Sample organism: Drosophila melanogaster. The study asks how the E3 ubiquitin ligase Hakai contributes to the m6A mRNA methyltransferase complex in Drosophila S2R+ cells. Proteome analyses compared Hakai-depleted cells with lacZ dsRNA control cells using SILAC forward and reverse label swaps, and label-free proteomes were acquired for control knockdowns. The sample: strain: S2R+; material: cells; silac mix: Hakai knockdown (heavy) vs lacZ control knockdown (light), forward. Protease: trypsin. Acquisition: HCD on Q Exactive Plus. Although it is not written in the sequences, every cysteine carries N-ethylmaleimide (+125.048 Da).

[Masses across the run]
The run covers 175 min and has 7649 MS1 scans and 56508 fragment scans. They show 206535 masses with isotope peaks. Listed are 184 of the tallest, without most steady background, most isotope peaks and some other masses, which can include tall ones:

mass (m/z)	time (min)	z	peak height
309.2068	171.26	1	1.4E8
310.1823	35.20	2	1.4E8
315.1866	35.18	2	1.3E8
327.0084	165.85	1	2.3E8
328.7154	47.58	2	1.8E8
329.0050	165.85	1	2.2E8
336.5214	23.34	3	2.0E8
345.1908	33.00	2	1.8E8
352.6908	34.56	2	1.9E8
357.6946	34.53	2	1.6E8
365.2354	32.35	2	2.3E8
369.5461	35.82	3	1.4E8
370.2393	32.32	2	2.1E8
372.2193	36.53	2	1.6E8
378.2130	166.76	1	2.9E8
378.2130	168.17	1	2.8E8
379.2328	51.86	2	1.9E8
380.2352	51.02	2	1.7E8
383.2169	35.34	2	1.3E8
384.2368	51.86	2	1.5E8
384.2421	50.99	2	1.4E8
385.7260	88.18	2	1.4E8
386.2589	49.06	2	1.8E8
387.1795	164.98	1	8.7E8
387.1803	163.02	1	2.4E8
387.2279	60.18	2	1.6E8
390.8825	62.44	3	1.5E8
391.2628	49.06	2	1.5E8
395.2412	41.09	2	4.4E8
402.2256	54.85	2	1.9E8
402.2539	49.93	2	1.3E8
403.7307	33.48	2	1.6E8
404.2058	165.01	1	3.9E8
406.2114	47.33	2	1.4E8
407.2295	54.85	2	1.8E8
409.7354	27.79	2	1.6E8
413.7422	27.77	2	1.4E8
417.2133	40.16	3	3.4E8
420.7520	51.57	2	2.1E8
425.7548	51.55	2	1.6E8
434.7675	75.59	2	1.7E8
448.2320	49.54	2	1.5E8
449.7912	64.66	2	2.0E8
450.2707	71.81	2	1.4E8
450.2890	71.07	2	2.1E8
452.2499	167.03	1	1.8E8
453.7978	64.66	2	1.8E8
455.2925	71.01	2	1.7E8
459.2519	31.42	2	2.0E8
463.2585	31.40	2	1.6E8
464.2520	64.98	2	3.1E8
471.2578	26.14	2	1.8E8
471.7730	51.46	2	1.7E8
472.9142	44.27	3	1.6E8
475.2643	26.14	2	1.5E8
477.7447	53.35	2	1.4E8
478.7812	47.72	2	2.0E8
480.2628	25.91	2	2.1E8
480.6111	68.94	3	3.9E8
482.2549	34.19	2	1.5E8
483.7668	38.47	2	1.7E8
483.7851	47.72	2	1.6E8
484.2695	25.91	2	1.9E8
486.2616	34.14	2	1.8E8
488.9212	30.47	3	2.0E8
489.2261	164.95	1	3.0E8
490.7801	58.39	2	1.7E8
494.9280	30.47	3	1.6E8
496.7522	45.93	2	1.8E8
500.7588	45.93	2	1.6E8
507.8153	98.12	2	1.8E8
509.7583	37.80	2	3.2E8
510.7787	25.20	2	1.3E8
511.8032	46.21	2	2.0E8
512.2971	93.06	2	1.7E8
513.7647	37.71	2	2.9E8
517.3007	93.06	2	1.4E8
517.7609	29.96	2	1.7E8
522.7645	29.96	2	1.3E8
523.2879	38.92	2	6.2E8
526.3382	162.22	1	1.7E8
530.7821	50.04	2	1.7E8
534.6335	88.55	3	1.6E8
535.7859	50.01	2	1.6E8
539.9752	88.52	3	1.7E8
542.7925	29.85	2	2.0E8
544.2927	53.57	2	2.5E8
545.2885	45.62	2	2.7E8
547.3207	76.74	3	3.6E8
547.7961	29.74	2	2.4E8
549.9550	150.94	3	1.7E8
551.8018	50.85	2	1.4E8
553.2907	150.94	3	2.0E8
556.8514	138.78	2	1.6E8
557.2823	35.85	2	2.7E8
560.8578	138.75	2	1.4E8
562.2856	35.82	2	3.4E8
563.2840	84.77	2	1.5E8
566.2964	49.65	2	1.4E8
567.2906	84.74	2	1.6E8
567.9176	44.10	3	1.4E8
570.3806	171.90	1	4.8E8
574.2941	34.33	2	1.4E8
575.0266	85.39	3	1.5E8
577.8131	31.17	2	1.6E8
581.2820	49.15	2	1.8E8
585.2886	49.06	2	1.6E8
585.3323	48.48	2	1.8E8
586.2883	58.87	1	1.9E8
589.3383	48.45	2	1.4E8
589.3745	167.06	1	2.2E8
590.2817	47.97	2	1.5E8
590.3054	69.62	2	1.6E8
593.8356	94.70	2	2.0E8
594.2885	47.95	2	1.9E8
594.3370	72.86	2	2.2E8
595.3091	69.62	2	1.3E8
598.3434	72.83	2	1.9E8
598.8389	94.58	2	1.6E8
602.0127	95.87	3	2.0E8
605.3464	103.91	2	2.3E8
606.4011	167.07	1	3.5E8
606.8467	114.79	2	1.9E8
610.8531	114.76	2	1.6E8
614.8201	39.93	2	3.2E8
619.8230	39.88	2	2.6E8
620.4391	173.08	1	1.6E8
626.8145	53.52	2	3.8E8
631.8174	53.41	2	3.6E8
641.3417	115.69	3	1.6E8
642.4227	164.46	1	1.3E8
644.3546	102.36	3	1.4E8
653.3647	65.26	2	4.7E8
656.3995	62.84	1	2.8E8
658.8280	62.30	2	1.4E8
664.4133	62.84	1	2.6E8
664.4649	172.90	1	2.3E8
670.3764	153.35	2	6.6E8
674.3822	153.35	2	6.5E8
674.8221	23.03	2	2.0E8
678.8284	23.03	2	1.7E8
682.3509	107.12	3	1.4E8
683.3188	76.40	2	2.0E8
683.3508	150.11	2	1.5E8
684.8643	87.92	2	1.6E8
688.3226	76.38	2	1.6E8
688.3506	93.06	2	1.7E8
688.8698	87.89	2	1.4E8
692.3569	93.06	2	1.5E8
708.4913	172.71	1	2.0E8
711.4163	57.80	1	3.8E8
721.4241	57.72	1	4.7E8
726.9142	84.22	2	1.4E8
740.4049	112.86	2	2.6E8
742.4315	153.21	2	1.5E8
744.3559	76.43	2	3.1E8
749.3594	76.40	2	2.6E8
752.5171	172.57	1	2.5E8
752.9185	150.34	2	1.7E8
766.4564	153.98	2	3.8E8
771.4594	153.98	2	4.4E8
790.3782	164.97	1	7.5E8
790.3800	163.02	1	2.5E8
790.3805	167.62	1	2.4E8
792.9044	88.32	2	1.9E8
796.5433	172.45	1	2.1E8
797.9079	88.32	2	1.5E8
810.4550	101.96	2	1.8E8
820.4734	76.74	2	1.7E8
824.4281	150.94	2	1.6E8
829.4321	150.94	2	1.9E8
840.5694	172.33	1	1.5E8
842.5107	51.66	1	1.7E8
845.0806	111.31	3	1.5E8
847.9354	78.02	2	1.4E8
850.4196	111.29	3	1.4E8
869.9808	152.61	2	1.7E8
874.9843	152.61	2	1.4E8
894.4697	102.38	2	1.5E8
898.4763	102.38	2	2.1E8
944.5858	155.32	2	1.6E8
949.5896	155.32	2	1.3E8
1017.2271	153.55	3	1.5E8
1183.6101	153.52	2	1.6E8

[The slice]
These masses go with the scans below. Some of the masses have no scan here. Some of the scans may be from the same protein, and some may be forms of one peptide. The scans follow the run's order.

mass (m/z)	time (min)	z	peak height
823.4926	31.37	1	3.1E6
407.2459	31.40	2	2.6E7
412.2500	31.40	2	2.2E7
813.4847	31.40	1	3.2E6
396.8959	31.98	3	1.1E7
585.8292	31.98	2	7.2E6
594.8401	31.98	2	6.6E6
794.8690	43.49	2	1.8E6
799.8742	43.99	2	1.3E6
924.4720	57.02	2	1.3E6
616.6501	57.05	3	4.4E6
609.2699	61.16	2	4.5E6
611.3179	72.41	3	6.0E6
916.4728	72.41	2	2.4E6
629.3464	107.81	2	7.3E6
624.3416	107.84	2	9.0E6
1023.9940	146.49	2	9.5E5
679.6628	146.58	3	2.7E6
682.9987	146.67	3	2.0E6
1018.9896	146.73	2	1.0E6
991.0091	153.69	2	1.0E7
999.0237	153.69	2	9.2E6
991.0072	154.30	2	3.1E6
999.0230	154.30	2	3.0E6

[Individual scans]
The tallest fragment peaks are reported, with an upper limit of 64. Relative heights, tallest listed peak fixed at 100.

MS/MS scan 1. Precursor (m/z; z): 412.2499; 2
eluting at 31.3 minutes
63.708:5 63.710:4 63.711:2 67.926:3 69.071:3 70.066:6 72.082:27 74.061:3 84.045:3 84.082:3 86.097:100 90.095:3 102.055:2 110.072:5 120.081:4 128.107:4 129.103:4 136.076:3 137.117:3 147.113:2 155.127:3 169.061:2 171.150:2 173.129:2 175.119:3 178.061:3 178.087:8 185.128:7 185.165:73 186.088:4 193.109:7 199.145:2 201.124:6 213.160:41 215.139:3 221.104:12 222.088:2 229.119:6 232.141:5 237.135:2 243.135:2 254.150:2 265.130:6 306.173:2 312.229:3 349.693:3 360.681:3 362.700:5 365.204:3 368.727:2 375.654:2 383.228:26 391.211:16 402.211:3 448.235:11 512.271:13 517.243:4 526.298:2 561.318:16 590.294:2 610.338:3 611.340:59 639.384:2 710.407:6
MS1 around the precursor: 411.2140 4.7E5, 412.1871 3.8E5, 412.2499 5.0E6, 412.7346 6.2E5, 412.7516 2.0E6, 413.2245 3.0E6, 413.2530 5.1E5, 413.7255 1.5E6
ID: IVVEPTR(+10)
Confidence: 95%
From: JIL-1 anchoring and stabilizing protein, isoform A (Jasper, Q9VAA9)
Matched peaks:
70.066	immonium P
72.082	immonium V
74.061	immonium T
84.045	immonium E-H2O
86.097	immonium L/I
102.055	immonium E
171.150	VV-CO internal
185.128	y1
185.165	a2
199.145	VV internal
201.124	VE-CO internal
213.160	b2
229.119	VE internal
306.173	y5++
312.229	b3
383.228	y3
512.271	y4
611.340	y5
710.407	y6

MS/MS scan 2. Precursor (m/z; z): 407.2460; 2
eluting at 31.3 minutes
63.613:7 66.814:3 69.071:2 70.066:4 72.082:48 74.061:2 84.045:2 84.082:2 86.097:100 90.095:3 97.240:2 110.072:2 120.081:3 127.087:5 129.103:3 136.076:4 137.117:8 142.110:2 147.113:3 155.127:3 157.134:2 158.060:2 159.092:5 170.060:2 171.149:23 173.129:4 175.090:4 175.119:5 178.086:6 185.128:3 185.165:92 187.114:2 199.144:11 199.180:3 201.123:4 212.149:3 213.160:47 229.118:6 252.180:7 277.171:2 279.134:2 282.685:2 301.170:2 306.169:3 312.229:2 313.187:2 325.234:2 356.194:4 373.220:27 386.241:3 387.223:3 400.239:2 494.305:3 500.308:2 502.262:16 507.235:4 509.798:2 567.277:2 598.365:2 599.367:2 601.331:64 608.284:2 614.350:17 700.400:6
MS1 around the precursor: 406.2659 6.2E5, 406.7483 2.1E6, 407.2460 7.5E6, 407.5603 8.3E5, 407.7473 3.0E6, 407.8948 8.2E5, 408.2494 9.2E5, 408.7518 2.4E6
Against scan 1, this peptide measures about 10.01 Da lighter. Recurring here: that scan's b2 and b3. Shifted by that mass, divided by the ion's charge: scan 1's y1 to 175.119, y3 to 373.220, y4 to 502.262, y5 to 601.331, y5++ to 301.170.
ID: IVVEPTR
Confidence: 95%
From: JIL-1 anchoring and stabilizing protein, isoform A (Jasper, Q9VAA9)
Matched peaks:
70.066	immonium P
72.082	immonium V
74.061	immonium T
84.045	immonium E-H2O
86.097	immonium L/I
171.149	VV-CO internal
175.119	y1
185.165	a2
199.144	VV internal
201.123	VE-CO internal
213.160	b2
229.118	VE internal
301.170	y5++
312.229	b3
356.194	y3-NH3
373.220	y3
502.262	y4
601.331	y5
700.400	y6

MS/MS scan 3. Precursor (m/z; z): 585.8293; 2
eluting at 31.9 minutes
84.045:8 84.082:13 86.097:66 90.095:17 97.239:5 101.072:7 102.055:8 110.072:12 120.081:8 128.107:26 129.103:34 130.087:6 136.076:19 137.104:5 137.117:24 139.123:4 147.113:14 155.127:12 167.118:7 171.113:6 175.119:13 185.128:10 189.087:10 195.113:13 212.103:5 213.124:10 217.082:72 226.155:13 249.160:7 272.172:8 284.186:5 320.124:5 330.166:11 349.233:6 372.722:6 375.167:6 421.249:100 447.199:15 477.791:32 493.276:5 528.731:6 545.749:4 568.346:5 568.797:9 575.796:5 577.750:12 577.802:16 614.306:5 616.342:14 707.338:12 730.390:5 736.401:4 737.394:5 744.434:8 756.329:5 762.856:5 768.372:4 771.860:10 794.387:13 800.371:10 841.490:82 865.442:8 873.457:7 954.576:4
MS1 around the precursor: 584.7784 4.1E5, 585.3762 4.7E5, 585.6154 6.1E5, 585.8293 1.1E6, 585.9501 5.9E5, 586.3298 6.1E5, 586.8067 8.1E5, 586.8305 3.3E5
ID: SEIPKQEALR
Confidence: 99%
From: JIL-1 anchoring and stabilizing protein, isoform A (Jasper, Q9VAA9)
Matched peaks:
84.045	immonium E-H2O
84.082	immonium K-NH3
86.097	immonium L/I
101.072	immonium Q
102.055	immonium E
175.119	y1
185.128	AL internal
189.087	a2
217.082	b2
226.155	PK internal
330.166	b3
372.722	y6++
421.249	y7++
477.791	y8++
616.342	y5
744.434	y6
841.490	y7
865.442	b8-H2O
954.576	y8

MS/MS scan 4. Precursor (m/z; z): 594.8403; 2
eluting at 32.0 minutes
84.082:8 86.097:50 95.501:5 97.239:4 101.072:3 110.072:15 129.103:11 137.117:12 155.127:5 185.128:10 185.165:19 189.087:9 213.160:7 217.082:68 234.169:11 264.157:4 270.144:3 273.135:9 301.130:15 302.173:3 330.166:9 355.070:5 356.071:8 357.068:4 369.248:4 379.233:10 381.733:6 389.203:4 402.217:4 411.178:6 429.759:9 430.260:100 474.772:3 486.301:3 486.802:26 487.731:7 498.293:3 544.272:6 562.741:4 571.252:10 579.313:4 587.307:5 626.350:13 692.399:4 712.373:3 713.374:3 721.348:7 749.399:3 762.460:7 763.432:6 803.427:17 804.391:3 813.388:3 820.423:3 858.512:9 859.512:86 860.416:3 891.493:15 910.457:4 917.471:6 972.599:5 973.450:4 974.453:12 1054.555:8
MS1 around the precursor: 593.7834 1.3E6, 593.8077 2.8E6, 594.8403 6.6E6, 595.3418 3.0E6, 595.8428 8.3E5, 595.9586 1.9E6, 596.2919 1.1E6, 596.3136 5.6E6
Compared with scan 3, this peptide measures about 18.02 Da heavier. Recurring here: that scan's b2 and b3. Shifted by that mass, divided by the ion's charge: that scan's y6 to 762.460, y6++ to 381.733, y7 to 859.512, y7++ to 430.260, y8 to 972.599.
ID: SEIPK(+8)QEALR(+10)
Confidence: 99%
From: JIL-1 anchoring and stabilizing protein, isoform A (Jasper, Q9VAA9)
Matched peaks:
86.097	immonium L/I
101.072	immonium Q
185.128	y1
189.087	a2
217.082	b2
234.169	PK(+8) internal
302.173	a3
330.166	b3
369.248	y3
381.733	y6++
430.260	y7++
486.802	y8++
498.293	y4
626.350	y5
762.460	y6
820.423	b7
859.512	y7
972.599	y8

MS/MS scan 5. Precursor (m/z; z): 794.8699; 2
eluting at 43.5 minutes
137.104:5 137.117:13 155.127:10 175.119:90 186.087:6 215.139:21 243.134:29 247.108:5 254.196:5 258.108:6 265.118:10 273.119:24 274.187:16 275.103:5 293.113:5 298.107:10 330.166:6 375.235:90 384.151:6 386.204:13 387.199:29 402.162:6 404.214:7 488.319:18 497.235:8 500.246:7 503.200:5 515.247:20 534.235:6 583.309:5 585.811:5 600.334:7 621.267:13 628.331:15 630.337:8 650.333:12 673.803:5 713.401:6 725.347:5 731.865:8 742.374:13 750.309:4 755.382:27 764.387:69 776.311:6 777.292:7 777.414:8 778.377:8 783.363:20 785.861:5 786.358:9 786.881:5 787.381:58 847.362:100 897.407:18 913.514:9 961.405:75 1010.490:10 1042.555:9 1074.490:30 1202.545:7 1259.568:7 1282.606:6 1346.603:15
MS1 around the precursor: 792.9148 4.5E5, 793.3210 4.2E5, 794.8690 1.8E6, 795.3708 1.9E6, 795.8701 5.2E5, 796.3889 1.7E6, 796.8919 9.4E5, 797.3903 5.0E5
ID: LESGQINPESM(ox)PDR
Confidence: 99%
From: JIL-1 anchoring and stabilizing protein, isoform A (Jasper, Q9VAA9)
Matched peaks:
175.119	y1
186.087	GQ internal
215.139	a2
243.134	b2
273.119	y2-NH3
330.166	b3
386.204	SGQI internal
387.199	y3
402.162	ESGQ internal
497.235	b5-H2O
515.247	b5
534.235	y4
600.334	a6
621.267	y5
628.331	b6
673.803	y12++
725.347	b7-NH3
742.374	b7
750.309	y6
783.363	y7-CH4SO
785.861	prec-H2O++
786.358	prec-NH3++
847.362	y7
897.407	y8-CH4SO
961.405	y8
1010.490	y9-CH4SO
1074.490	y9
1202.545	b11
1259.568	y11
1282.606	y12-CH4SO
1346.603	y12

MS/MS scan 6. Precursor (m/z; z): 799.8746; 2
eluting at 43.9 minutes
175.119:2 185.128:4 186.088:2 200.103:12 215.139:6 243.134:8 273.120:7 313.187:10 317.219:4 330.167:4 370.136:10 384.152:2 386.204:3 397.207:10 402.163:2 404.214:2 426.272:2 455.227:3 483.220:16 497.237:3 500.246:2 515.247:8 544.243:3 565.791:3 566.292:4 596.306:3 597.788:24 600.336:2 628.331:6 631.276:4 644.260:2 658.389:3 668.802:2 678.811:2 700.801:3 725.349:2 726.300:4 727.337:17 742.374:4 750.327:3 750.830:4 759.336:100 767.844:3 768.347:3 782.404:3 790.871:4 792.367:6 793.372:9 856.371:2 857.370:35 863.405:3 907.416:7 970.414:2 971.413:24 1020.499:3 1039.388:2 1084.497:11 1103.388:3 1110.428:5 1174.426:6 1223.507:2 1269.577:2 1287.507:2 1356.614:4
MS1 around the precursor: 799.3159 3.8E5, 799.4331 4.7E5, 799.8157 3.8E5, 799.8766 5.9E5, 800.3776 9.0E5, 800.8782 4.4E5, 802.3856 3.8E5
Compared with scan 5, the neutral mass is about 10.01 Da heavier. Shared peaks include scan 5's b2, b3, b5, b6 and b7. Moved by the same mass: that scan's y1 to 185.128, y3 to 397.207, y4 to 544.243, y5 to 631.276, y7 to 857.370.
ID: LESGQINPESM(ox)PDR(+10)
Confidence: 99%
From: JIL-1 anchoring and stabilizing protein, isoform A (Jasper, Q9VAA9)
Matched peaks:
185.128	y1
215.139	a2
243.134	b2
273.120	SGQ internal
330.167	b3
386.204	SGQI internal
397.207	y3
402.163	ESGQ internal
497.237	b5-H2O
515.247	b5
544.243	y4
600.336	a6
628.331	b6
631.276	y5
678.811	y12++
725.349	b7-NH3
742.374	b7
790.871	prec-H2O++
793.372	y7-CH4SO
857.370	y7
907.416	y8-CH4SO
971.413	y8
1020.499	y9-CH4SO
1084.497	y9
1269.577	y11
1356.614	y12

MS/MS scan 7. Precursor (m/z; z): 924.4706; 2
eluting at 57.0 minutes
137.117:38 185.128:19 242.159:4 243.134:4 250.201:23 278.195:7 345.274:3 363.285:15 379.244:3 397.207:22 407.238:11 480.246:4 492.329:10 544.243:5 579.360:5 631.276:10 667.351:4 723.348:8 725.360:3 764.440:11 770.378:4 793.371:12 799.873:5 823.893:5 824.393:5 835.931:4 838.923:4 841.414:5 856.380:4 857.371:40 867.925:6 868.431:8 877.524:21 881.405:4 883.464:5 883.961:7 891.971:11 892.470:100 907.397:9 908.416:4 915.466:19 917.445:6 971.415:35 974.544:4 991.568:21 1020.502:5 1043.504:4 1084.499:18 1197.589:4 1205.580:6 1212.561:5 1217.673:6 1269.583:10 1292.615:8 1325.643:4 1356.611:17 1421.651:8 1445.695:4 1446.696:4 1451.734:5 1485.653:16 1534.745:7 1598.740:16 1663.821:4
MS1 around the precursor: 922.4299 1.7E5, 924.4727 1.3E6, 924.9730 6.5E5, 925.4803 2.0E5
Relative to scan 6, this peptide measures about 249.19 Da heavier. Shared peaks include scan 6's y3, y4, y5, y7, y8, y9, y11 and y12. Moved by the same mass: that scan's b2 to 492.329 (b4 here), b3 to 579.360 (b5 here), b5 to 764.440 (b7 here), b6 to 877.524 (b8 here), b7 to 991.568 (b9 here).
ID: LK(+8)LESGQINPESM(ox)PDR(+10)
Confidence: 99%
From: JIL-1 anchoring and stabilizing protein, isoform A (Jasper, Q9VAA9)
Matched peaks:
185.128	y1
243.134	LE internal
250.201	b2
345.274	b3-H2O
363.285	b3
379.244	K(+8)LE internal
397.207	y3
480.246	y4-CH4SO
492.329	b4
544.243	y4
579.360	b5
631.276	y5
764.440	b7
793.371	y7-CH4SO
799.873	y14++
823.893	b15-NH3++
824.393	b15-NH3++ isotope
835.931	y15-CH4SO++
857.371	y7
867.925	y15++
868.431	y15++ isotope
877.524	b8
892.470	prec-CH4SO++
915.466	prec-H2O++
971.415	y8
974.544	b9-NH3
991.568	b9
1020.502	y9-CH4SO
1084.499	y9
1205.580	y11-CH4SO
1212.561	y10
1217.673	b11
1269.583	y11
1292.615	y12-CH4SO
1356.611	y12
1421.651	y13-CH4SO
1451.734	b13
1485.653	y13
1534.745	y14-CH4SO
1598.740	y14
1663.821	b15

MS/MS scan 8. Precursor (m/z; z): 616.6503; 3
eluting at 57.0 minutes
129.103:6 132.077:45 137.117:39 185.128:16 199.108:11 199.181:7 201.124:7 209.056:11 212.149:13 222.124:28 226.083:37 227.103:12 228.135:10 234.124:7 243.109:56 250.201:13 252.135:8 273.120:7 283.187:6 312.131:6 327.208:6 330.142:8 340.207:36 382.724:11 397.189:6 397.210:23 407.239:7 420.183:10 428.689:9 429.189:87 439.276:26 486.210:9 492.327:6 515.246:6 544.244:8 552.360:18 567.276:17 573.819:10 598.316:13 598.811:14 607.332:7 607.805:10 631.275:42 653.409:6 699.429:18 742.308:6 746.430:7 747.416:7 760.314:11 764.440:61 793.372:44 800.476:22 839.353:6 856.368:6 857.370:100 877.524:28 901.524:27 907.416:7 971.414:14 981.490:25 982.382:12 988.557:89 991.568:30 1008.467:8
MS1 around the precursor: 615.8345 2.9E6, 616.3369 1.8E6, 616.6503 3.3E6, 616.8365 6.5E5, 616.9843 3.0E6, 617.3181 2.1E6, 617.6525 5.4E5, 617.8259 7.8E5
The same neutral mass as scan 7, in a different charge state and at about the same time. Recurring here: scan 7's b8, b9, y1, y3, y4, y5, y7 and y8.
ID: LK(+8)LESGQINPESM(ox)PDR(+10)
Confidence: 99%
From: JIL-1 anchoring and stabilizing protein, isoform A (Jasper, Q9VAA9)
Matched peaks:
185.128	y1
199.108	y3++
250.201	b2
273.120	SGQ internal
382.724	b7++
397.189	y7-CH4SO++
397.210	y3
420.183	y7-H2O++
429.189	y7++
486.210	y8++
492.327	b4
544.244	y4
567.276	y5-CH4SO
631.275	y5
742.308	y6-H2O
746.430	b7-H2O
747.416	b7-NH3
760.314	y6
764.440	b7
793.372	y7-CH4SO
839.353	y7-H2O
857.370	y7
877.524	b8
907.416	y8-CH4SO
971.414	y8
991.568	b9

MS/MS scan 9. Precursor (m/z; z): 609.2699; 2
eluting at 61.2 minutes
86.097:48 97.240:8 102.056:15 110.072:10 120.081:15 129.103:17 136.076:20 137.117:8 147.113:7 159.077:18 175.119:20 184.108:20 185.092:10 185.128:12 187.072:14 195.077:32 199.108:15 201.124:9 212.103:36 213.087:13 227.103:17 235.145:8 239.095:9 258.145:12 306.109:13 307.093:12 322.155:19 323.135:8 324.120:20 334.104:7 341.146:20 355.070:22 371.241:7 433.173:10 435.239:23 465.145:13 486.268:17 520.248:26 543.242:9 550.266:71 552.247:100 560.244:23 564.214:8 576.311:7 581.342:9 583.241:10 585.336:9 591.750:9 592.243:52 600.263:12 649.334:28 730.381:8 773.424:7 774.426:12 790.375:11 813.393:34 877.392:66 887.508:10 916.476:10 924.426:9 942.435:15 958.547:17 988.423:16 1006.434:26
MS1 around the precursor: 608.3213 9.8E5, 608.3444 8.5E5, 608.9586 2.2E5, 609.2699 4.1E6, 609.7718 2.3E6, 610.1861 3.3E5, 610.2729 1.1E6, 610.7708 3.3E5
ID: NPECVDIM(ox)R
Confidence: 99%
From: JIL-1 anchoring and stabilizing protein, isoform A (Jasper, Q9VAA9)
Matched peaks:
86.097	immonium L/I
102.056	immonium E
175.119	y1
184.108	a2
195.077	b2-NH3
199.108	PE-CO internal
212.103	b2
227.103	PE internal
322.155	y2
323.135	b3-H2O
324.120	b3-NH3
341.146	b3
371.241	y3-CH4SO
435.239	y3
486.268	y4-CH4SO
520.248	y8-CH4SO++
543.242	y8-H2O++
550.266	y4
552.247	y8++
585.336	y5-CH4SO
600.263	prec-H2O++
649.334	y5
813.393	y6-CH4SO
877.392	y6
942.435	y7-CH4SO
988.423	y7-H2O
1006.434	y7

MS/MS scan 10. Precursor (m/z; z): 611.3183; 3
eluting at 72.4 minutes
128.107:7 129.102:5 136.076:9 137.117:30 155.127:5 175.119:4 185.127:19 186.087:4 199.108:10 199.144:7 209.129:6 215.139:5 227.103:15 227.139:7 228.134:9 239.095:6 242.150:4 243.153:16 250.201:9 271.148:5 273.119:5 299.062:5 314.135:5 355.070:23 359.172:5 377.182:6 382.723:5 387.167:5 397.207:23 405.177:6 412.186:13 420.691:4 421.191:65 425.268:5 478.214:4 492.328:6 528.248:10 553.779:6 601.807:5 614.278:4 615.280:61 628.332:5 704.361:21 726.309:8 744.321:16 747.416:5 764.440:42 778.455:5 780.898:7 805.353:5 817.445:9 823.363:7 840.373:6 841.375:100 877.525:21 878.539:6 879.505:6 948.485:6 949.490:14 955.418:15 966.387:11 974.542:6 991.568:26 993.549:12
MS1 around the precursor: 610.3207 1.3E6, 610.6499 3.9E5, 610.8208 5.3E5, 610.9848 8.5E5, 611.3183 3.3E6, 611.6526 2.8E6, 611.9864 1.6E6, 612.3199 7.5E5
Relative to scan 7, the neutral mass is about 15.99 Da lighter. The peaks in common include that scan's b2, b4, b7, b8, b9, y1 and y3. Shifted by that mass: scan 7's y4 to 528.248, y5 to 615.280, y7 to 841.375, y8 to 955.418.
ID: LK(+8)LESGQINPESMPDR(+10)
Confidence: 99%
From: JIL-1 anchoring and stabilizing protein, isoform A (Jasper, Q9VAA9)
Matched peaks:
185.127	y1
186.087	GQ internal
199.108	y3++
227.103	PE internal
228.134	IN internal
242.150	QI internal
250.201	b2
273.119	SGQ internal
314.135	PES internal
382.723	b7++
397.207	y3
412.186	y7-H2O++
421.191	y7++
478.214	y8++
492.328	b4
528.248	y4
615.280	y5
726.309	y6-H2O
744.321	y6
747.416	b7-NH3
764.440	b7
823.363	y7-H2O
841.375	y7
877.525	b8
955.418	y8
974.542	b9-NH3
991.568	b9

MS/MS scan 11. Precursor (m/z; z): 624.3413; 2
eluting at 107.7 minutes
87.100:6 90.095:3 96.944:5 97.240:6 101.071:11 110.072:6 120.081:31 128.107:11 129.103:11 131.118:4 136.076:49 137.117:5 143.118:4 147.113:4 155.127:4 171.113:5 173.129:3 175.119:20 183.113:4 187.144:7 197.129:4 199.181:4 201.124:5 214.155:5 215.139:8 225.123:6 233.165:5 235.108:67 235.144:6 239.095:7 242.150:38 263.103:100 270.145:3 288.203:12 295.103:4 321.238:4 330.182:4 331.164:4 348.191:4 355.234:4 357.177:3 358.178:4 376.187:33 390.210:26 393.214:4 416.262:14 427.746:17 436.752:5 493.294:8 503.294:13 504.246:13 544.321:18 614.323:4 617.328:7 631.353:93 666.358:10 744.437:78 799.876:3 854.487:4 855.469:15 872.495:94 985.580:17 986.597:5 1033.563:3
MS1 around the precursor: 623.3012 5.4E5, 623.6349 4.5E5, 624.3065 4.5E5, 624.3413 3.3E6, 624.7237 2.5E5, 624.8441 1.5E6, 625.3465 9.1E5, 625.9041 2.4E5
ID: DFIQLSQQLR
Confidence: 99%
From: JIL-1 anchoring and stabilizing protein, isoform A (Jasper, Q9VAA9)
Matched peaks:
101.071	immonium Q
120.081	immonium F
173.129	LS-CO internal
175.119	y1
183.113	LS-H2O internal
201.124	LS internal
214.155	IQ-CO internal
235.108	a2
242.150	IQ internal
263.103	b2
288.203	y2
348.191	a3
355.234	IQL internal
358.178	b3-H2O
376.187	b3
416.262	y3
427.746	y7-H2O++
436.752	y7++
493.294	y8++
504.246	b4
544.321	y4
614.323	y5-NH3
617.328	b5
631.353	y5
744.437	y6
854.487	y7-H2O
855.469	y7-NH3
872.495	y7
985.580	y8

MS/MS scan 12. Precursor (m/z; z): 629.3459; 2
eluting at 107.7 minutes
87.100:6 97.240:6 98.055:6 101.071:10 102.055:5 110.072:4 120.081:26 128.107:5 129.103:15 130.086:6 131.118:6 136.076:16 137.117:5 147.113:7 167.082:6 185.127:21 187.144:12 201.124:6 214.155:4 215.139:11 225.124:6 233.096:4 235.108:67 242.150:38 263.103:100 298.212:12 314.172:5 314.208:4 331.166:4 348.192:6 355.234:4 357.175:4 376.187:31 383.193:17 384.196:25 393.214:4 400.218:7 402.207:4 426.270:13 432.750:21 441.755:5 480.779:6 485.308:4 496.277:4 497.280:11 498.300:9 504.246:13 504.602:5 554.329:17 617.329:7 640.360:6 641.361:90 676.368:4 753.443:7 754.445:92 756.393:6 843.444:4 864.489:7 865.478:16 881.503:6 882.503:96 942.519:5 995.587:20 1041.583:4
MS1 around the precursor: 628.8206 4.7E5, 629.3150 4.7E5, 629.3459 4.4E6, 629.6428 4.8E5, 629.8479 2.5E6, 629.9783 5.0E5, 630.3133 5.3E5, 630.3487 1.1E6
Relative to scan 11, this peptide measures about 10.01 Da heavier. Recurring here: scan 11's b2, b3, b4 and b5. Moved by the same mass: that scan's y1 to 185.127, y2 to 298.212, y3 to 426.270, y4 to 554.329, y5 to 641.361.
ID: DFIQLSQQLR(+10)
Confidence: 99%
From: JIL-1 anchoring and stabilizing protein, isoform A (Jasper, Q9VAA9)
Matched peaks:
101.071	immonium Q
120.081	immonium F
185.127	y1
201.124	LS internal
214.155	IQ-CO internal
235.108	a2
242.150	IQ internal
263.103	b2
298.212	y2
348.192	a3
355.234	IQL internal
376.187	b3
426.270	y3
432.750	y7-H2O++
441.755	y7++
498.300	y8++
504.246	b4
554.329	y4
617.329	b5
641.361	y5
754.445	y6
864.489	y7-H2O
865.478	y7-NH3
882.503	y7
995.587	y8

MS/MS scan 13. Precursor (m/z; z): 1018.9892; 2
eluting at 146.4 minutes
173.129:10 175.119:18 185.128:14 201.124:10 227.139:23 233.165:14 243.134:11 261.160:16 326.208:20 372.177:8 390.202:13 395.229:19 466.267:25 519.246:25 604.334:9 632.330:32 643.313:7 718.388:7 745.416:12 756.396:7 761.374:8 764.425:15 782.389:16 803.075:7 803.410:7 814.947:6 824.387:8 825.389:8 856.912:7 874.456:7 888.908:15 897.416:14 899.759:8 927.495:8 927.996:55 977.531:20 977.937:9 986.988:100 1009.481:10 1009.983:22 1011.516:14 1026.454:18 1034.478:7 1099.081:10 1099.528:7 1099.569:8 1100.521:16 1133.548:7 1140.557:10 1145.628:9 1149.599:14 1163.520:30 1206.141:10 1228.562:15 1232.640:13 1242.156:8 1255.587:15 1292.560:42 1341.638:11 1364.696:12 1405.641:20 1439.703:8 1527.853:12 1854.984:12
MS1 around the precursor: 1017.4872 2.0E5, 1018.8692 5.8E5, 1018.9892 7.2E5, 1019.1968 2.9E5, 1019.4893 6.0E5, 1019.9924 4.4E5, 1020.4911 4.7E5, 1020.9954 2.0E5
ID: FIEELIEHEDALFM(ox)ER
Confidence: 99%
From: JIL-1 anchoring and stabilizing protein, isoform A (Jasper, Q9VAA9)
Matched peaks:
175.119	y1
233.165	a2
261.160	b2
372.177	IEE internal
390.202	b3
519.246	b4
604.334	a5
632.330	b5
718.388	y6-CH4SO
745.416	b6
782.389	y6
824.387	y13++
856.912	y14-CH4SO++
874.456	b7
888.908	y14++
897.416	y7
986.988	prec-CH4SO++
1009.983	prec-H2O++
1011.516	b8
1026.454	y8
1140.557	b9
1163.520	y9
1228.562	y10-CH4SO
1255.587	b10
1292.560	y10
1341.638	y11-CH4SO
1405.641	y11
1439.703	b12

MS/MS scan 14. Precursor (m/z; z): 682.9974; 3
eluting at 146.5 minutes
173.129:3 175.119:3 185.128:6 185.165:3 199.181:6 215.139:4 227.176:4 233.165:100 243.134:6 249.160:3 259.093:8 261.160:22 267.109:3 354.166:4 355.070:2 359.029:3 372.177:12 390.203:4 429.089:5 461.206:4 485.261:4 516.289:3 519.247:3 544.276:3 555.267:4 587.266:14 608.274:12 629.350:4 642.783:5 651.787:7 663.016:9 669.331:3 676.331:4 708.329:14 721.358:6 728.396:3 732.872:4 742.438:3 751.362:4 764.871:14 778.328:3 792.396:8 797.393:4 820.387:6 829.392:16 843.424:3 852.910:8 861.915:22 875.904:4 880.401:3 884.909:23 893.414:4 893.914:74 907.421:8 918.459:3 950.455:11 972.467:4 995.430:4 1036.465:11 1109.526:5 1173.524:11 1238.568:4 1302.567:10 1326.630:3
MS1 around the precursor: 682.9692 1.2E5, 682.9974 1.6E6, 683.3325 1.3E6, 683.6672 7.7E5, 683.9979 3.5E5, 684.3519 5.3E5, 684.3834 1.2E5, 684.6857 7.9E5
Compared with scan 13, this peptide measures about 10.01 Da heavier. Shared peaks include scan 13's b2, b3 and b4. Shifted by that mass: scan 13's y1 to 185.128, y6 to 792.396, y7 to 907.421, y8 to 1036.465, y9 to 1173.524.
ID: FIEELIEHEDALFM(ox)ER(+10)
Confidence: 99%
From: JIL-1 anchoring and stabilizing protein, isoform A (Jasper, Q9VAA9)
Matched peaks:
185.128	y1
199.181	LI-CO internal
215.139	IE-CO internal
227.176	LI internal
233.165	a2
243.134	IE internal
259.093	EE internal
261.160	b2
267.109	EH internal
354.166	IEE-H2O internal
372.177	IEE internal
390.203	b3
461.206	y3
485.261	IEEL internal
519.247	b4
544.276	y4-CH4SO
555.267	y9-CH4SO++
587.266	y9++
608.274	y4
642.783	y10-H2O++
651.787	y10++
676.331	y11-CH4SO++
708.329	y11++
721.358	y5
728.396	y6-CH4SO
732.872	y12-CH4SO++
764.871	y12++
792.396	y6
797.393	y13-CH4SO++
820.387	y13-H2O++
829.392	y13++
843.424	y7-CH4SO
861.915	y14-CH4SO++
884.909	y14-H2O++
893.914	y14++
907.421	y7
918.459	y15-CH4SO++
950.455	y15++
972.467	y8-CH4SO
1036.465	y8
1109.526	y9-CH4SO
1173.524	y9
1238.568	y10-CH4SO
1302.567	y10
1326.630	b11

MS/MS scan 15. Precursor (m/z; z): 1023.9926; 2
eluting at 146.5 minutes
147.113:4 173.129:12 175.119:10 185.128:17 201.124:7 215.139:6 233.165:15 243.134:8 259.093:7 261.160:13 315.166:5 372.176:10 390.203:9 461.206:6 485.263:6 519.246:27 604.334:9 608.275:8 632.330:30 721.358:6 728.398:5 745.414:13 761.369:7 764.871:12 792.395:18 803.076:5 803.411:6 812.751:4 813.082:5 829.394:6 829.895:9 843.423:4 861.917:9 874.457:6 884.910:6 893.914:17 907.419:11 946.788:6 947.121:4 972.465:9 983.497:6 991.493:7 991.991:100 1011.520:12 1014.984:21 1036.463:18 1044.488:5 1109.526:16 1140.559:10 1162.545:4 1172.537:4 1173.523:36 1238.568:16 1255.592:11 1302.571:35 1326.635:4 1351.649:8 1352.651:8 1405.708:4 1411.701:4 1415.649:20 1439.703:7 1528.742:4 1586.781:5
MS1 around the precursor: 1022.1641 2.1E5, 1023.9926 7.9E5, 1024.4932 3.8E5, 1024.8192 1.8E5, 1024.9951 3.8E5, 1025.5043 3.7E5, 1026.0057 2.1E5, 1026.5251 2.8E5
Same neutral mass as scan 14, at another charge and at about the same time. The peaks in common include scan 14's y6, y7, y8, y9, y10, y12++, y13++ and y14++.
ID: FIEELIEHEDALFM(ox)ER(+10)
Confidence: 99%
From: JIL-1 anchoring and stabilizing protein, isoform A (Jasper, Q9VAA9)
Matched peaks:
185.128	y1
215.139	IE-CO internal
233.165	a2
243.134	IE internal
259.093	EE internal
261.160	b2
372.176	IEE internal
390.203	b3
461.206	y3
485.263	IEEL internal
519.246	b4
604.334	a5
608.275	y4
632.330	b5
721.358	y5
728.398	y6-CH4SO
745.414	b6
764.871	y12++
792.395	y6
829.394	y13++
829.895	y13++ isotope
843.423	y7-CH4SO
861.917	y14-CH4SO++
874.457	b7
884.910	y14-H2O++
893.914	y14++
907.419	y7
972.465	y8-CH4SO
991.991	prec-CH4SO++
1011.520	b8
1014.984	prec-H2O++
1036.463	y8
1109.526	y9-CH4SO
1140.559	b9
1173.523	y9
1238.568	y10-CH4SO
1255.592	b10
1302.571	y10
1326.635	b11
1351.649	y11-CH4SO
1352.651	y11-CH4SO isotope
1415.649	y11
1439.703	b12
1528.742	y12
1586.781	b13

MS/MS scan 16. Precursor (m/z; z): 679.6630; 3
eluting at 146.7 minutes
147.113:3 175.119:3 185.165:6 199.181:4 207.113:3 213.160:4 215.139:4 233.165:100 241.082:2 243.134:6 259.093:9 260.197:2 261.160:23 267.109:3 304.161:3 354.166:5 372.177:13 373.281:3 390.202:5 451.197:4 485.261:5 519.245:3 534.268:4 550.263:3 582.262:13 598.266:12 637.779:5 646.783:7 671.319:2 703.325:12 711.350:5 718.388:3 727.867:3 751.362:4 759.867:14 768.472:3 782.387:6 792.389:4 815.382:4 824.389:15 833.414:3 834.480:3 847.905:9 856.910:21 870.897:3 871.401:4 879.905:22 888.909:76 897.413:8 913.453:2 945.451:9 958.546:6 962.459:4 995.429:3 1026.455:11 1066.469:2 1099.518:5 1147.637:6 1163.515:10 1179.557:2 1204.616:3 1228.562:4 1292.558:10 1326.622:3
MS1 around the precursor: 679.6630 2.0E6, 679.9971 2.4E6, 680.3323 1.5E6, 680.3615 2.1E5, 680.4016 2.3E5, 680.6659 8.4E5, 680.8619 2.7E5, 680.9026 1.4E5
Same neutral mass as scan 13, in a different charge state and at about the same time. Shared peaks include that scan's y1, y6, y7, y8, y9, y10, y13++ and y14++.
ID: FIEELIEHEDALFM(ox)ER
Confidence: 99%
From: JIL-1 anchoring and stabilizing protein, isoform A (Jasper, Q9VAA9)
Matched peaks:
175.119	y1
215.139	IE-CO internal
233.165	a2
241.082	EE-H2O internal
243.134	IE internal
259.093	EE internal
261.160	b2
267.109	EH internal
304.161	y2
354.166	IEE-H2O internal
372.177	IEE internal
390.202	b3
451.197	y3
485.261	IEEL internal
519.245	b4
534.268	y4-CH4SO
550.263	y9-CH4SO++
582.262	y9++
598.266	y4
637.779	y10-H2O++
646.783	y10++
703.325	y11++
711.350	y5
718.388	y6-CH4SO
727.867	y12-CH4SO++
759.867	y12++
782.387	y6
792.389	y13-CH4SO++
815.382	y13-H2O++
824.389	y13++
833.414	y7-CH4SO
856.910	y14-CH4SO++
879.905	y14-H2O++
888.909	y14++
897.413	y7
913.453	y15-CH4SO++
945.451	y15++
962.459	y8-CH4SO
1026.455	y8
1099.518	y9-CH4SO
1163.515	y9
1228.562	y10-CH4SO
1292.558	y10
1326.622	b11

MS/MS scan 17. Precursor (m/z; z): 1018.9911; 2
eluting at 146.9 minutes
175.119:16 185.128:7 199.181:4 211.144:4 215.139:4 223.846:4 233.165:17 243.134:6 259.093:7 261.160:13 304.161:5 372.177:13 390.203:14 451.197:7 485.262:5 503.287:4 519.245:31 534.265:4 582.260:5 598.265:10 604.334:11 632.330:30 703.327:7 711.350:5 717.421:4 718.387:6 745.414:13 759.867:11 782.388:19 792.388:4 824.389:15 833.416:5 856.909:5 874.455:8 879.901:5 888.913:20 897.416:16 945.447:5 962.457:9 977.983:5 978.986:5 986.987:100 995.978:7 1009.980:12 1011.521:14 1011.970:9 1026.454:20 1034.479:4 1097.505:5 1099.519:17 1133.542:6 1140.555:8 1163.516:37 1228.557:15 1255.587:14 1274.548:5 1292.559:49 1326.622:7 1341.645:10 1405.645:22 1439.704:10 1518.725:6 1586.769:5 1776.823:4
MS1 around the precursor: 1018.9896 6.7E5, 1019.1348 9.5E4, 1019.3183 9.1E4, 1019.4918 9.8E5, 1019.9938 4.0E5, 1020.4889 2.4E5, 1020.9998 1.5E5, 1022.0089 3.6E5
The same neutral mass as scan 16, at another charge and at about the same time. Shared peaks include scan 16's y9, y9++, y10, y11++, y12++, y13++, y14++ and y15++.
ID: FIEELIEHEDALFM(ox)ER
Confidence: 99%
From: JIL-1 anchoring and stabilizing protein, isoform A (Jasper, Q9VAA9)
Matched peaks:
175.119	y1
185.128	AL internal
215.139	IE-CO internal
233.165	a2
243.134	IE internal
259.093	EE internal
261.160	b2
304.161	y2
372.177	IEE internal
390.203	b3
451.197	y3
485.262	IEEL internal
519.245	b4
534.265	y4-CH4SO
582.260	y9++
598.265	y4
604.334	a5
632.330	b5
703.327	y11++
711.350	y5
717.421	a6
718.387	y6-CH4SO
745.414	b6
759.867	y12++
782.388	y6
792.388	y13-CH4SO++
824.389	y13++
833.416	y7-CH4SO
856.909	y14-CH4SO++
874.455	b7
879.901	y14-H2O++
888.913	y14++
897.416	y7
945.447	y15++
962.457	y8-CH4SO
986.987	prec-CH4SO++
1009.980	prec-H2O++
1011.521	b8
1026.454	y8
1099.519	y9-CH4SO
1140.555	b9
1163.516	y9
1228.557	y10-CH4SO
1255.587	b10
1274.548	y10-H2O
1292.559	y10
1326.622	b11
1341.645	y11-CH4SO
1405.645	y11
1439.704	b12
1518.725	y12
1586.769	b13
1776.823	y14

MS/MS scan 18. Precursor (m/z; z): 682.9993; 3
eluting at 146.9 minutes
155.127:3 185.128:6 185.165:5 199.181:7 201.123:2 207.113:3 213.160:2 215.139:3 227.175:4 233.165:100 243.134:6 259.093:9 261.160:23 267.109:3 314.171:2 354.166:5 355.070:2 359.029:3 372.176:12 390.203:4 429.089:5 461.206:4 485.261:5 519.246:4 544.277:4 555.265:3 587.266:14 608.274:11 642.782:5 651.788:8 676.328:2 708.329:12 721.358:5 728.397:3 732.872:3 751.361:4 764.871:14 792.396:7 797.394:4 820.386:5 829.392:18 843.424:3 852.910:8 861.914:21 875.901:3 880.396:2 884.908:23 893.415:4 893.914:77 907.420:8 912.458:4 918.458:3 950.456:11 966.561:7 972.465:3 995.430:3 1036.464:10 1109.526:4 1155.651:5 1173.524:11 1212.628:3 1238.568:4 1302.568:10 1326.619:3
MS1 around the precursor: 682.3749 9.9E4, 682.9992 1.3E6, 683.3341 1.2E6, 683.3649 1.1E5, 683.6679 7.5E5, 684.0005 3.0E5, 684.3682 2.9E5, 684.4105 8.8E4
Same neutral mass as scan 15, in a different charge state and at about the same time. The peaks in common include that scan's y6, y7, y8, y9, y10, y12++, y13++ and y14++.
ID: FIEELIEHEDALFM(ox)ER(+10)
Confidence: 99%
From: JIL-1 anchoring and stabilizing protein, isoform A (Jasper, Q9VAA9)
Matched peaks:
185.128	y1
199.181	LI-CO internal
215.139	IE-CO internal
227.175	LI internal
233.165	a2
243.134	IE internal
259.093	EE internal
261.160	b2
267.109	EH internal
314.171	y2
354.166	IEE-H2O internal
372.176	IEE internal
390.203	b3
461.206	y3
485.261	IEEL internal
519.246	b4
544.277	y4-CH4SO
555.265	y9-CH4SO++
587.266	y9++
608.274	y4
642.782	y10-H2O++
651.788	y10++
676.328	y11-CH4SO++
708.329	y11++
721.358	y5
728.397	y6-CH4SO
732.872	y12-CH4SO++
764.871	y12++
792.396	y6
797.394	y13-CH4SO++
820.386	y13-H2O++
829.392	y13++
843.424	y7-CH4SO
861.914	y14-CH4SO++
884.908	y14-H2O++
893.914	y14++
907.420	y7
918.458	y15-CH4SO++
950.456	y15++
972.465	y8-CH4SO
1036.464	y8
1109.526	y9-CH4SO
1173.524	y9
1238.568	y10-CH4SO
1302.568	y10
1326.619	b11

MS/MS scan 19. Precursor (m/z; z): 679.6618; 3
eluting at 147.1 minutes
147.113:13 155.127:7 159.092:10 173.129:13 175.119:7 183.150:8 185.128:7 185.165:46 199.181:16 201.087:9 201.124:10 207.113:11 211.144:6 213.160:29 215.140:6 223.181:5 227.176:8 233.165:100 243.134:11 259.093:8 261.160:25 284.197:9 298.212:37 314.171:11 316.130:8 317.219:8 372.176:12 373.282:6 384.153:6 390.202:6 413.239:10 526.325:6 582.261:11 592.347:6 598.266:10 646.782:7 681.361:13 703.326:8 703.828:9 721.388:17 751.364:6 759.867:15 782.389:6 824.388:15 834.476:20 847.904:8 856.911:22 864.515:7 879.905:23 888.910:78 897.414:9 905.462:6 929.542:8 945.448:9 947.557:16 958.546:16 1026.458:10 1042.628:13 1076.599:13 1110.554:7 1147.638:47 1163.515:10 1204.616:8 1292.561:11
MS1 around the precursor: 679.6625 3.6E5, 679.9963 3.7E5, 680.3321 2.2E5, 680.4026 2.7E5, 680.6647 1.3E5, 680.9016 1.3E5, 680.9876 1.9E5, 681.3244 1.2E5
Same neutral mass as scan 13, in a different charge state. Recurring here: scan 13's y1, y6, y7, y8, y9, y10, y13++ and y14++.
ID: FIEELIEHEDALFM(ox)ER
Confidence: 99%
From: JIL-1 anchoring and stabilizing protein, isoform A (Jasper, Q9VAA9)
Matched peaks:
175.119	y1
233.165	a2
261.160	b2
372.176	IEE internal
390.202	b3
582.261	y9++
598.266	y4
646.782	y10++
703.326	y11++
703.828	y11++ isotope
759.867	y12++
782.389	y6
824.388	y13++
856.911	y14-CH4SO++
879.905	y14-H2O++
888.910	y14++
897.414	y7
945.448	y15++
1026.458	y8
1163.515	y9
1292.561	y10

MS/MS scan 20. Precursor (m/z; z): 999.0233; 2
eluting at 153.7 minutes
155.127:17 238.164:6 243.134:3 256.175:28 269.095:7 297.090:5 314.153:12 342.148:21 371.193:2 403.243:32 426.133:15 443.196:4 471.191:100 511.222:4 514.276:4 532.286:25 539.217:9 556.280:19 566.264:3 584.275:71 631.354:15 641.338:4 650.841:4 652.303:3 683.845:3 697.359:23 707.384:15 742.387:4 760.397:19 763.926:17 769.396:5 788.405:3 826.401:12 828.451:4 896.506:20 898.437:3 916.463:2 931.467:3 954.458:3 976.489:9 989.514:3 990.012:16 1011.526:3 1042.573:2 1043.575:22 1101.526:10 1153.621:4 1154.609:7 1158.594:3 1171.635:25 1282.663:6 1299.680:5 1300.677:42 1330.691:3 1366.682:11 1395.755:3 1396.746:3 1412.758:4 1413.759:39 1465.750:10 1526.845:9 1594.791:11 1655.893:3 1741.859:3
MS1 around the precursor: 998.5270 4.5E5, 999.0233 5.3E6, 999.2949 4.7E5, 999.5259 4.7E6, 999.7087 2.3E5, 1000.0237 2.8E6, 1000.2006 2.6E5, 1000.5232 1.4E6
ID: CLEILEQFK(+8)EVEFTK(+8)
Confidence: 99%
From: JIL-1 anchoring and stabilizing protein, isoform A (Jasper, Q9VAA9)
Matched peaks:
155.127	y1
238.164	y2-H2O
243.134	LE internal
256.175	y2
314.153	a2
342.148	b2
371.193	LEQ internal
403.243	y3
443.196	a3
471.191	b3
514.276	y4-H2O
532.286	y4
556.280	a4
566.264	b4-H2O
584.275	b4
631.354	y5
650.841	y10++
683.845	b10++
697.359	b5
707.384	y11++
742.387	y6-H2O
760.397	y6
763.926	y12++
826.401	b6
828.451	y13++
896.506	y7
954.458	b7
990.012	prec-H2O++
1043.575	y8
1101.526	b8
1153.621	y9-H2O
1154.609	y9-NH3
1171.635	y9
1282.663	y10-H2O
1300.677	y10
1366.682	b10
1395.755	y11-H2O
1396.746	y11-NH3
1413.759	y11
1465.750	b11
1526.845	y12
1594.791	b12
1655.893	y13
1741.859	b13

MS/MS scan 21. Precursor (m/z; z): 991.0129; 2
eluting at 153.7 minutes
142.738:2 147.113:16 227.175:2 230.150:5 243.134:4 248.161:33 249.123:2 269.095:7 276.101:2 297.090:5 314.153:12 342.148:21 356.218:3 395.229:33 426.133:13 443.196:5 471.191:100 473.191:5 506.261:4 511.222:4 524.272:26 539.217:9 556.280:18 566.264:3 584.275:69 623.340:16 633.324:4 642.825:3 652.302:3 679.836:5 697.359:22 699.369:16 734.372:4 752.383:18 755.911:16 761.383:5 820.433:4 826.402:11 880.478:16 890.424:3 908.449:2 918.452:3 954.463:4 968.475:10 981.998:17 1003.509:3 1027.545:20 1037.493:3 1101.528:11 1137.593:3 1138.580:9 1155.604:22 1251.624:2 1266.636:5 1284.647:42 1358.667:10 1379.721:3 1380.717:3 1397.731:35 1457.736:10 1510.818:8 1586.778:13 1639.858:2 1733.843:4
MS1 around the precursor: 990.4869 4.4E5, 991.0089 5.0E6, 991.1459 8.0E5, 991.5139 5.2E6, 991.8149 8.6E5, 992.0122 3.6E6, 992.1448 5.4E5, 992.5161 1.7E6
Relative to scan 20, this peptide measures about 16.02 Da lighter. The peaks in common include scan 20's b2, b3, b4, b5, b6, b7 and b8. Moved by the same mass, divided by the ion's charge: scan 20's y7 to 880.478, y8 to 1027.545, y9 to 1155.604, y10 to 1284.647, y10++ to 642.825.
ID: CLEILEQFKEVEFTK
Confidence: 90%
From: JIL-1 anchoring and stabilizing protein, isoform A (Jasper, Q9VAA9)
Matched peaks:
147.113	y1
227.175	IL internal
230.150	y2-H2O
243.134	LE internal
248.161	y2
249.123	FT internal
314.153	a2
342.148	b2
356.218	LEI internal
395.229	y3
443.196	a3
471.191	b3
506.261	y4-H2O
524.272	y4
556.280	a4
566.264	b4-H2O
584.275	b4
623.340	y5
642.825	y10++
679.836	b10++
697.359	b5
699.369	y11++
734.372	y6-H2O
752.383	y6
755.911	y12++
820.433	y13++
826.402	b6
880.478	y7
954.463	b7
981.998	prec-H2O++
1027.545	y8
1101.528	b8
1137.593	y9-H2O
1138.580	y9-NH3
1155.604	y9
1266.636	y10-H2O
1284.647	y10
1358.667	b10
1379.721	y11-H2O
1380.717	y11-NH3
1397.731	y11
1457.736	b11
1510.818	y12
1586.778	b12
1639.858	y13
1733.843	b13

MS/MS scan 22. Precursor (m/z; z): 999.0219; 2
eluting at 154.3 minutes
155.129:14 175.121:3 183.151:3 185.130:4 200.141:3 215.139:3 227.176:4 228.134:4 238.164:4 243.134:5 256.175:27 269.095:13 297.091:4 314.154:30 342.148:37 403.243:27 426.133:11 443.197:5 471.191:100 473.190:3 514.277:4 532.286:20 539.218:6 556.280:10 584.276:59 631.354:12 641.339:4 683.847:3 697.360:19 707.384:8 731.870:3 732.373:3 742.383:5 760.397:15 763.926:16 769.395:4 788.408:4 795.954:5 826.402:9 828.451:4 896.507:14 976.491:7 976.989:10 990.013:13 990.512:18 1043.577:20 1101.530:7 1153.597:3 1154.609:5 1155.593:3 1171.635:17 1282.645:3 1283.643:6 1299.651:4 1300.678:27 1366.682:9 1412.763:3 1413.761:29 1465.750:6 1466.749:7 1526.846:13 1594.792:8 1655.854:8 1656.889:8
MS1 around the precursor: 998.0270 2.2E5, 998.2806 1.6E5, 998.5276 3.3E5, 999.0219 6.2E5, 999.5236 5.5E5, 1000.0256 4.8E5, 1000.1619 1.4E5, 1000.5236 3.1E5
Same precursor as scan 20. The peaks in common include that scan's y8, y9, y10, y11, y11++, y12, y12++ and y13++.
ID: CLEILEQFK(+8)EVEFTK(+8)
Confidence: 99%
From: JIL-1 anchoring and stabilizing protein, isoform A (Jasper, Q9VAA9)
Matched peaks:
155.129	y1
215.139	LE-CO internal
227.176	IL internal
238.164	y2-H2O
243.134	LE internal
256.175	y2
314.154	a2
342.148	b2
403.243	y3
443.197	a3
471.191	b3
514.277	y4-H2O
532.286	y4
556.280	a4
584.276	b4
631.354	y5
683.847	b10++
697.360	b5
707.384	y11++
742.383	y6-H2O
760.397	y6
763.926	y12++
826.402	b6
828.451	y13++
896.507	y7
990.013	prec-H2O++
990.512	prec-NH3++
1043.577	y8
1101.530	b8
1154.609	y9-NH3
1171.635	y9
1283.643	y10-NH3
1300.678	y10
1366.682	b10
1413.761	y11
1465.750	b11
1466.749	b11 isotope
1526.846	y12
1594.792	b12

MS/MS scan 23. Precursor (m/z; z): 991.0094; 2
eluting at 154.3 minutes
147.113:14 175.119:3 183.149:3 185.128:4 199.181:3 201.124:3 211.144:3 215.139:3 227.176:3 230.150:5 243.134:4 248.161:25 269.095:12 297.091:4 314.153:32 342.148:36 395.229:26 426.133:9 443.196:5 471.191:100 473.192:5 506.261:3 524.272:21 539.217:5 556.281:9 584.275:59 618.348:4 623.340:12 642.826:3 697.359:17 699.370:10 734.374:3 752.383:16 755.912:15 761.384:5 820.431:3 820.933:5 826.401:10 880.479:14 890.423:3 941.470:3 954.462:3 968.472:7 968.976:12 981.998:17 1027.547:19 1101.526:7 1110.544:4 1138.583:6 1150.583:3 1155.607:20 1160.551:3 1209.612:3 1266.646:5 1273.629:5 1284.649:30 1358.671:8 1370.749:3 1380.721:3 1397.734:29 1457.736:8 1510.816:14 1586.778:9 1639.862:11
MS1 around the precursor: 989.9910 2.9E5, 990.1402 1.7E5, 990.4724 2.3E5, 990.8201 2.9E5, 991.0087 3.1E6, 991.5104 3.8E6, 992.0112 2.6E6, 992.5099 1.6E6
Same precursor as scan 21. Recurring here: that scan's y10, y10++, y11, y11++, y12, y12++, y13 and y13++.
ID: CLEILEQFKEVEFTK
Confidence: 99%
From: JIL-1 anchoring and stabilizing protein, isoform A (Jasper, Q9VAA9)
Matched peaks:
147.113	y1
199.181	IL-CO internal
215.139	LE-CO internal
227.176	IL internal
230.150	y2-H2O
243.134	LE internal
248.161	y2
314.153	a2
342.148	b2
395.229	y3
443.196	a3
471.191	b3
506.261	y4-H2O
524.272	y4
556.281	a4
584.275	b4
623.340	y5
642.826	y10++
697.359	b5
699.370	y11++
734.374	y6-H2O
752.383	y6
755.912	y12++
820.431	y13++
820.933	y13++ isotope
826.401	b6
880.479	y7
954.462	b7
981.998	prec-H2O++
1027.547	y8
1101.526	b8
1138.583	y9-NH3
1155.607	y9
1266.646	y10-H2O
1284.649	y10
1358.671	b10
1397.734	y11
1457.736	b11
1510.816	y12
1586.778	b12
1639.862	y13

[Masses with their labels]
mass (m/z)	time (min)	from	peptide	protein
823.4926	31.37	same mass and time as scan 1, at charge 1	IVVEPTR(+10)	Jasper
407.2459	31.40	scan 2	IVVEPTR	Jasper
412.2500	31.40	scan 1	IVVEPTR(+10)	Jasper
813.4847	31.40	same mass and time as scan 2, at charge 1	IVVEPTR	Jasper
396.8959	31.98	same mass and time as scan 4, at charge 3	SEIPK(+8)QEALR(+10)	Jasper
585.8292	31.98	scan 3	SEIPKQEALR	Jasper
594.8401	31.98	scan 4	SEIPK(+8)QEALR(+10)	Jasper
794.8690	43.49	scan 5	LESGQINPESM(ox)PDR	Jasper
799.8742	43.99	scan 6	LESGQINPESM(ox)PDR(+10)	Jasper
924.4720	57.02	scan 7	LK(+8)LESGQINPESM(ox)PDR(+10)	Jasper
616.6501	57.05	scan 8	LK(+8)LESGQINPESM(ox)PDR(+10)	Jasper
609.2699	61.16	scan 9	NPECVDIM(ox)R	Jasper
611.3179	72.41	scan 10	LK(+8)LESGQINPESMPDR(+10)	Jasper
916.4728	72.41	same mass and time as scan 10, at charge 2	LK(+8)LESGQINPESMPDR(+10)	Jasper
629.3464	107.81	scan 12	DFIQLSQQLR(+10)	Jasper
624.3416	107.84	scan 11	DFIQLSQQLR	Jasper
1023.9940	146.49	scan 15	FIEELIEHEDALFM(ox)ER(+10)	Jasper
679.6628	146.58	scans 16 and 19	FIEELIEHEDALFM(ox)ER	Jasper
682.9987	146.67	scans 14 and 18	FIEELIEHEDALFM(ox)ER(+10)	Jasper
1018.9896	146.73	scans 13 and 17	FIEELIEHEDALFM(ox)ER	Jasper
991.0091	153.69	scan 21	CLEILEQFKEVEFTK	Jasper
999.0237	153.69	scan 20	CLEILEQFK(+8)EVEFTK(+8)	Jasper
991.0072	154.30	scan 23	CLEILEQFKEVEFTK	Jasper
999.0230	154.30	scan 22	CLEILEQFK(+8)EVEFTK(+8)	Jasper

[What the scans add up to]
- Scans 1, 2, 3, 4, 5, 6, 7, 8, 9, 10, 11, 12, 13, 14, 15, 16, 17, 18, 19, 20, 21, 22 and 23: 8 peptides of JIL-1 anchoring and stabilizing protein, isoform A (Jasper, Q9VAA9). These scans cover residues 273-331, 344-358 and 364-372 of its 475 residues.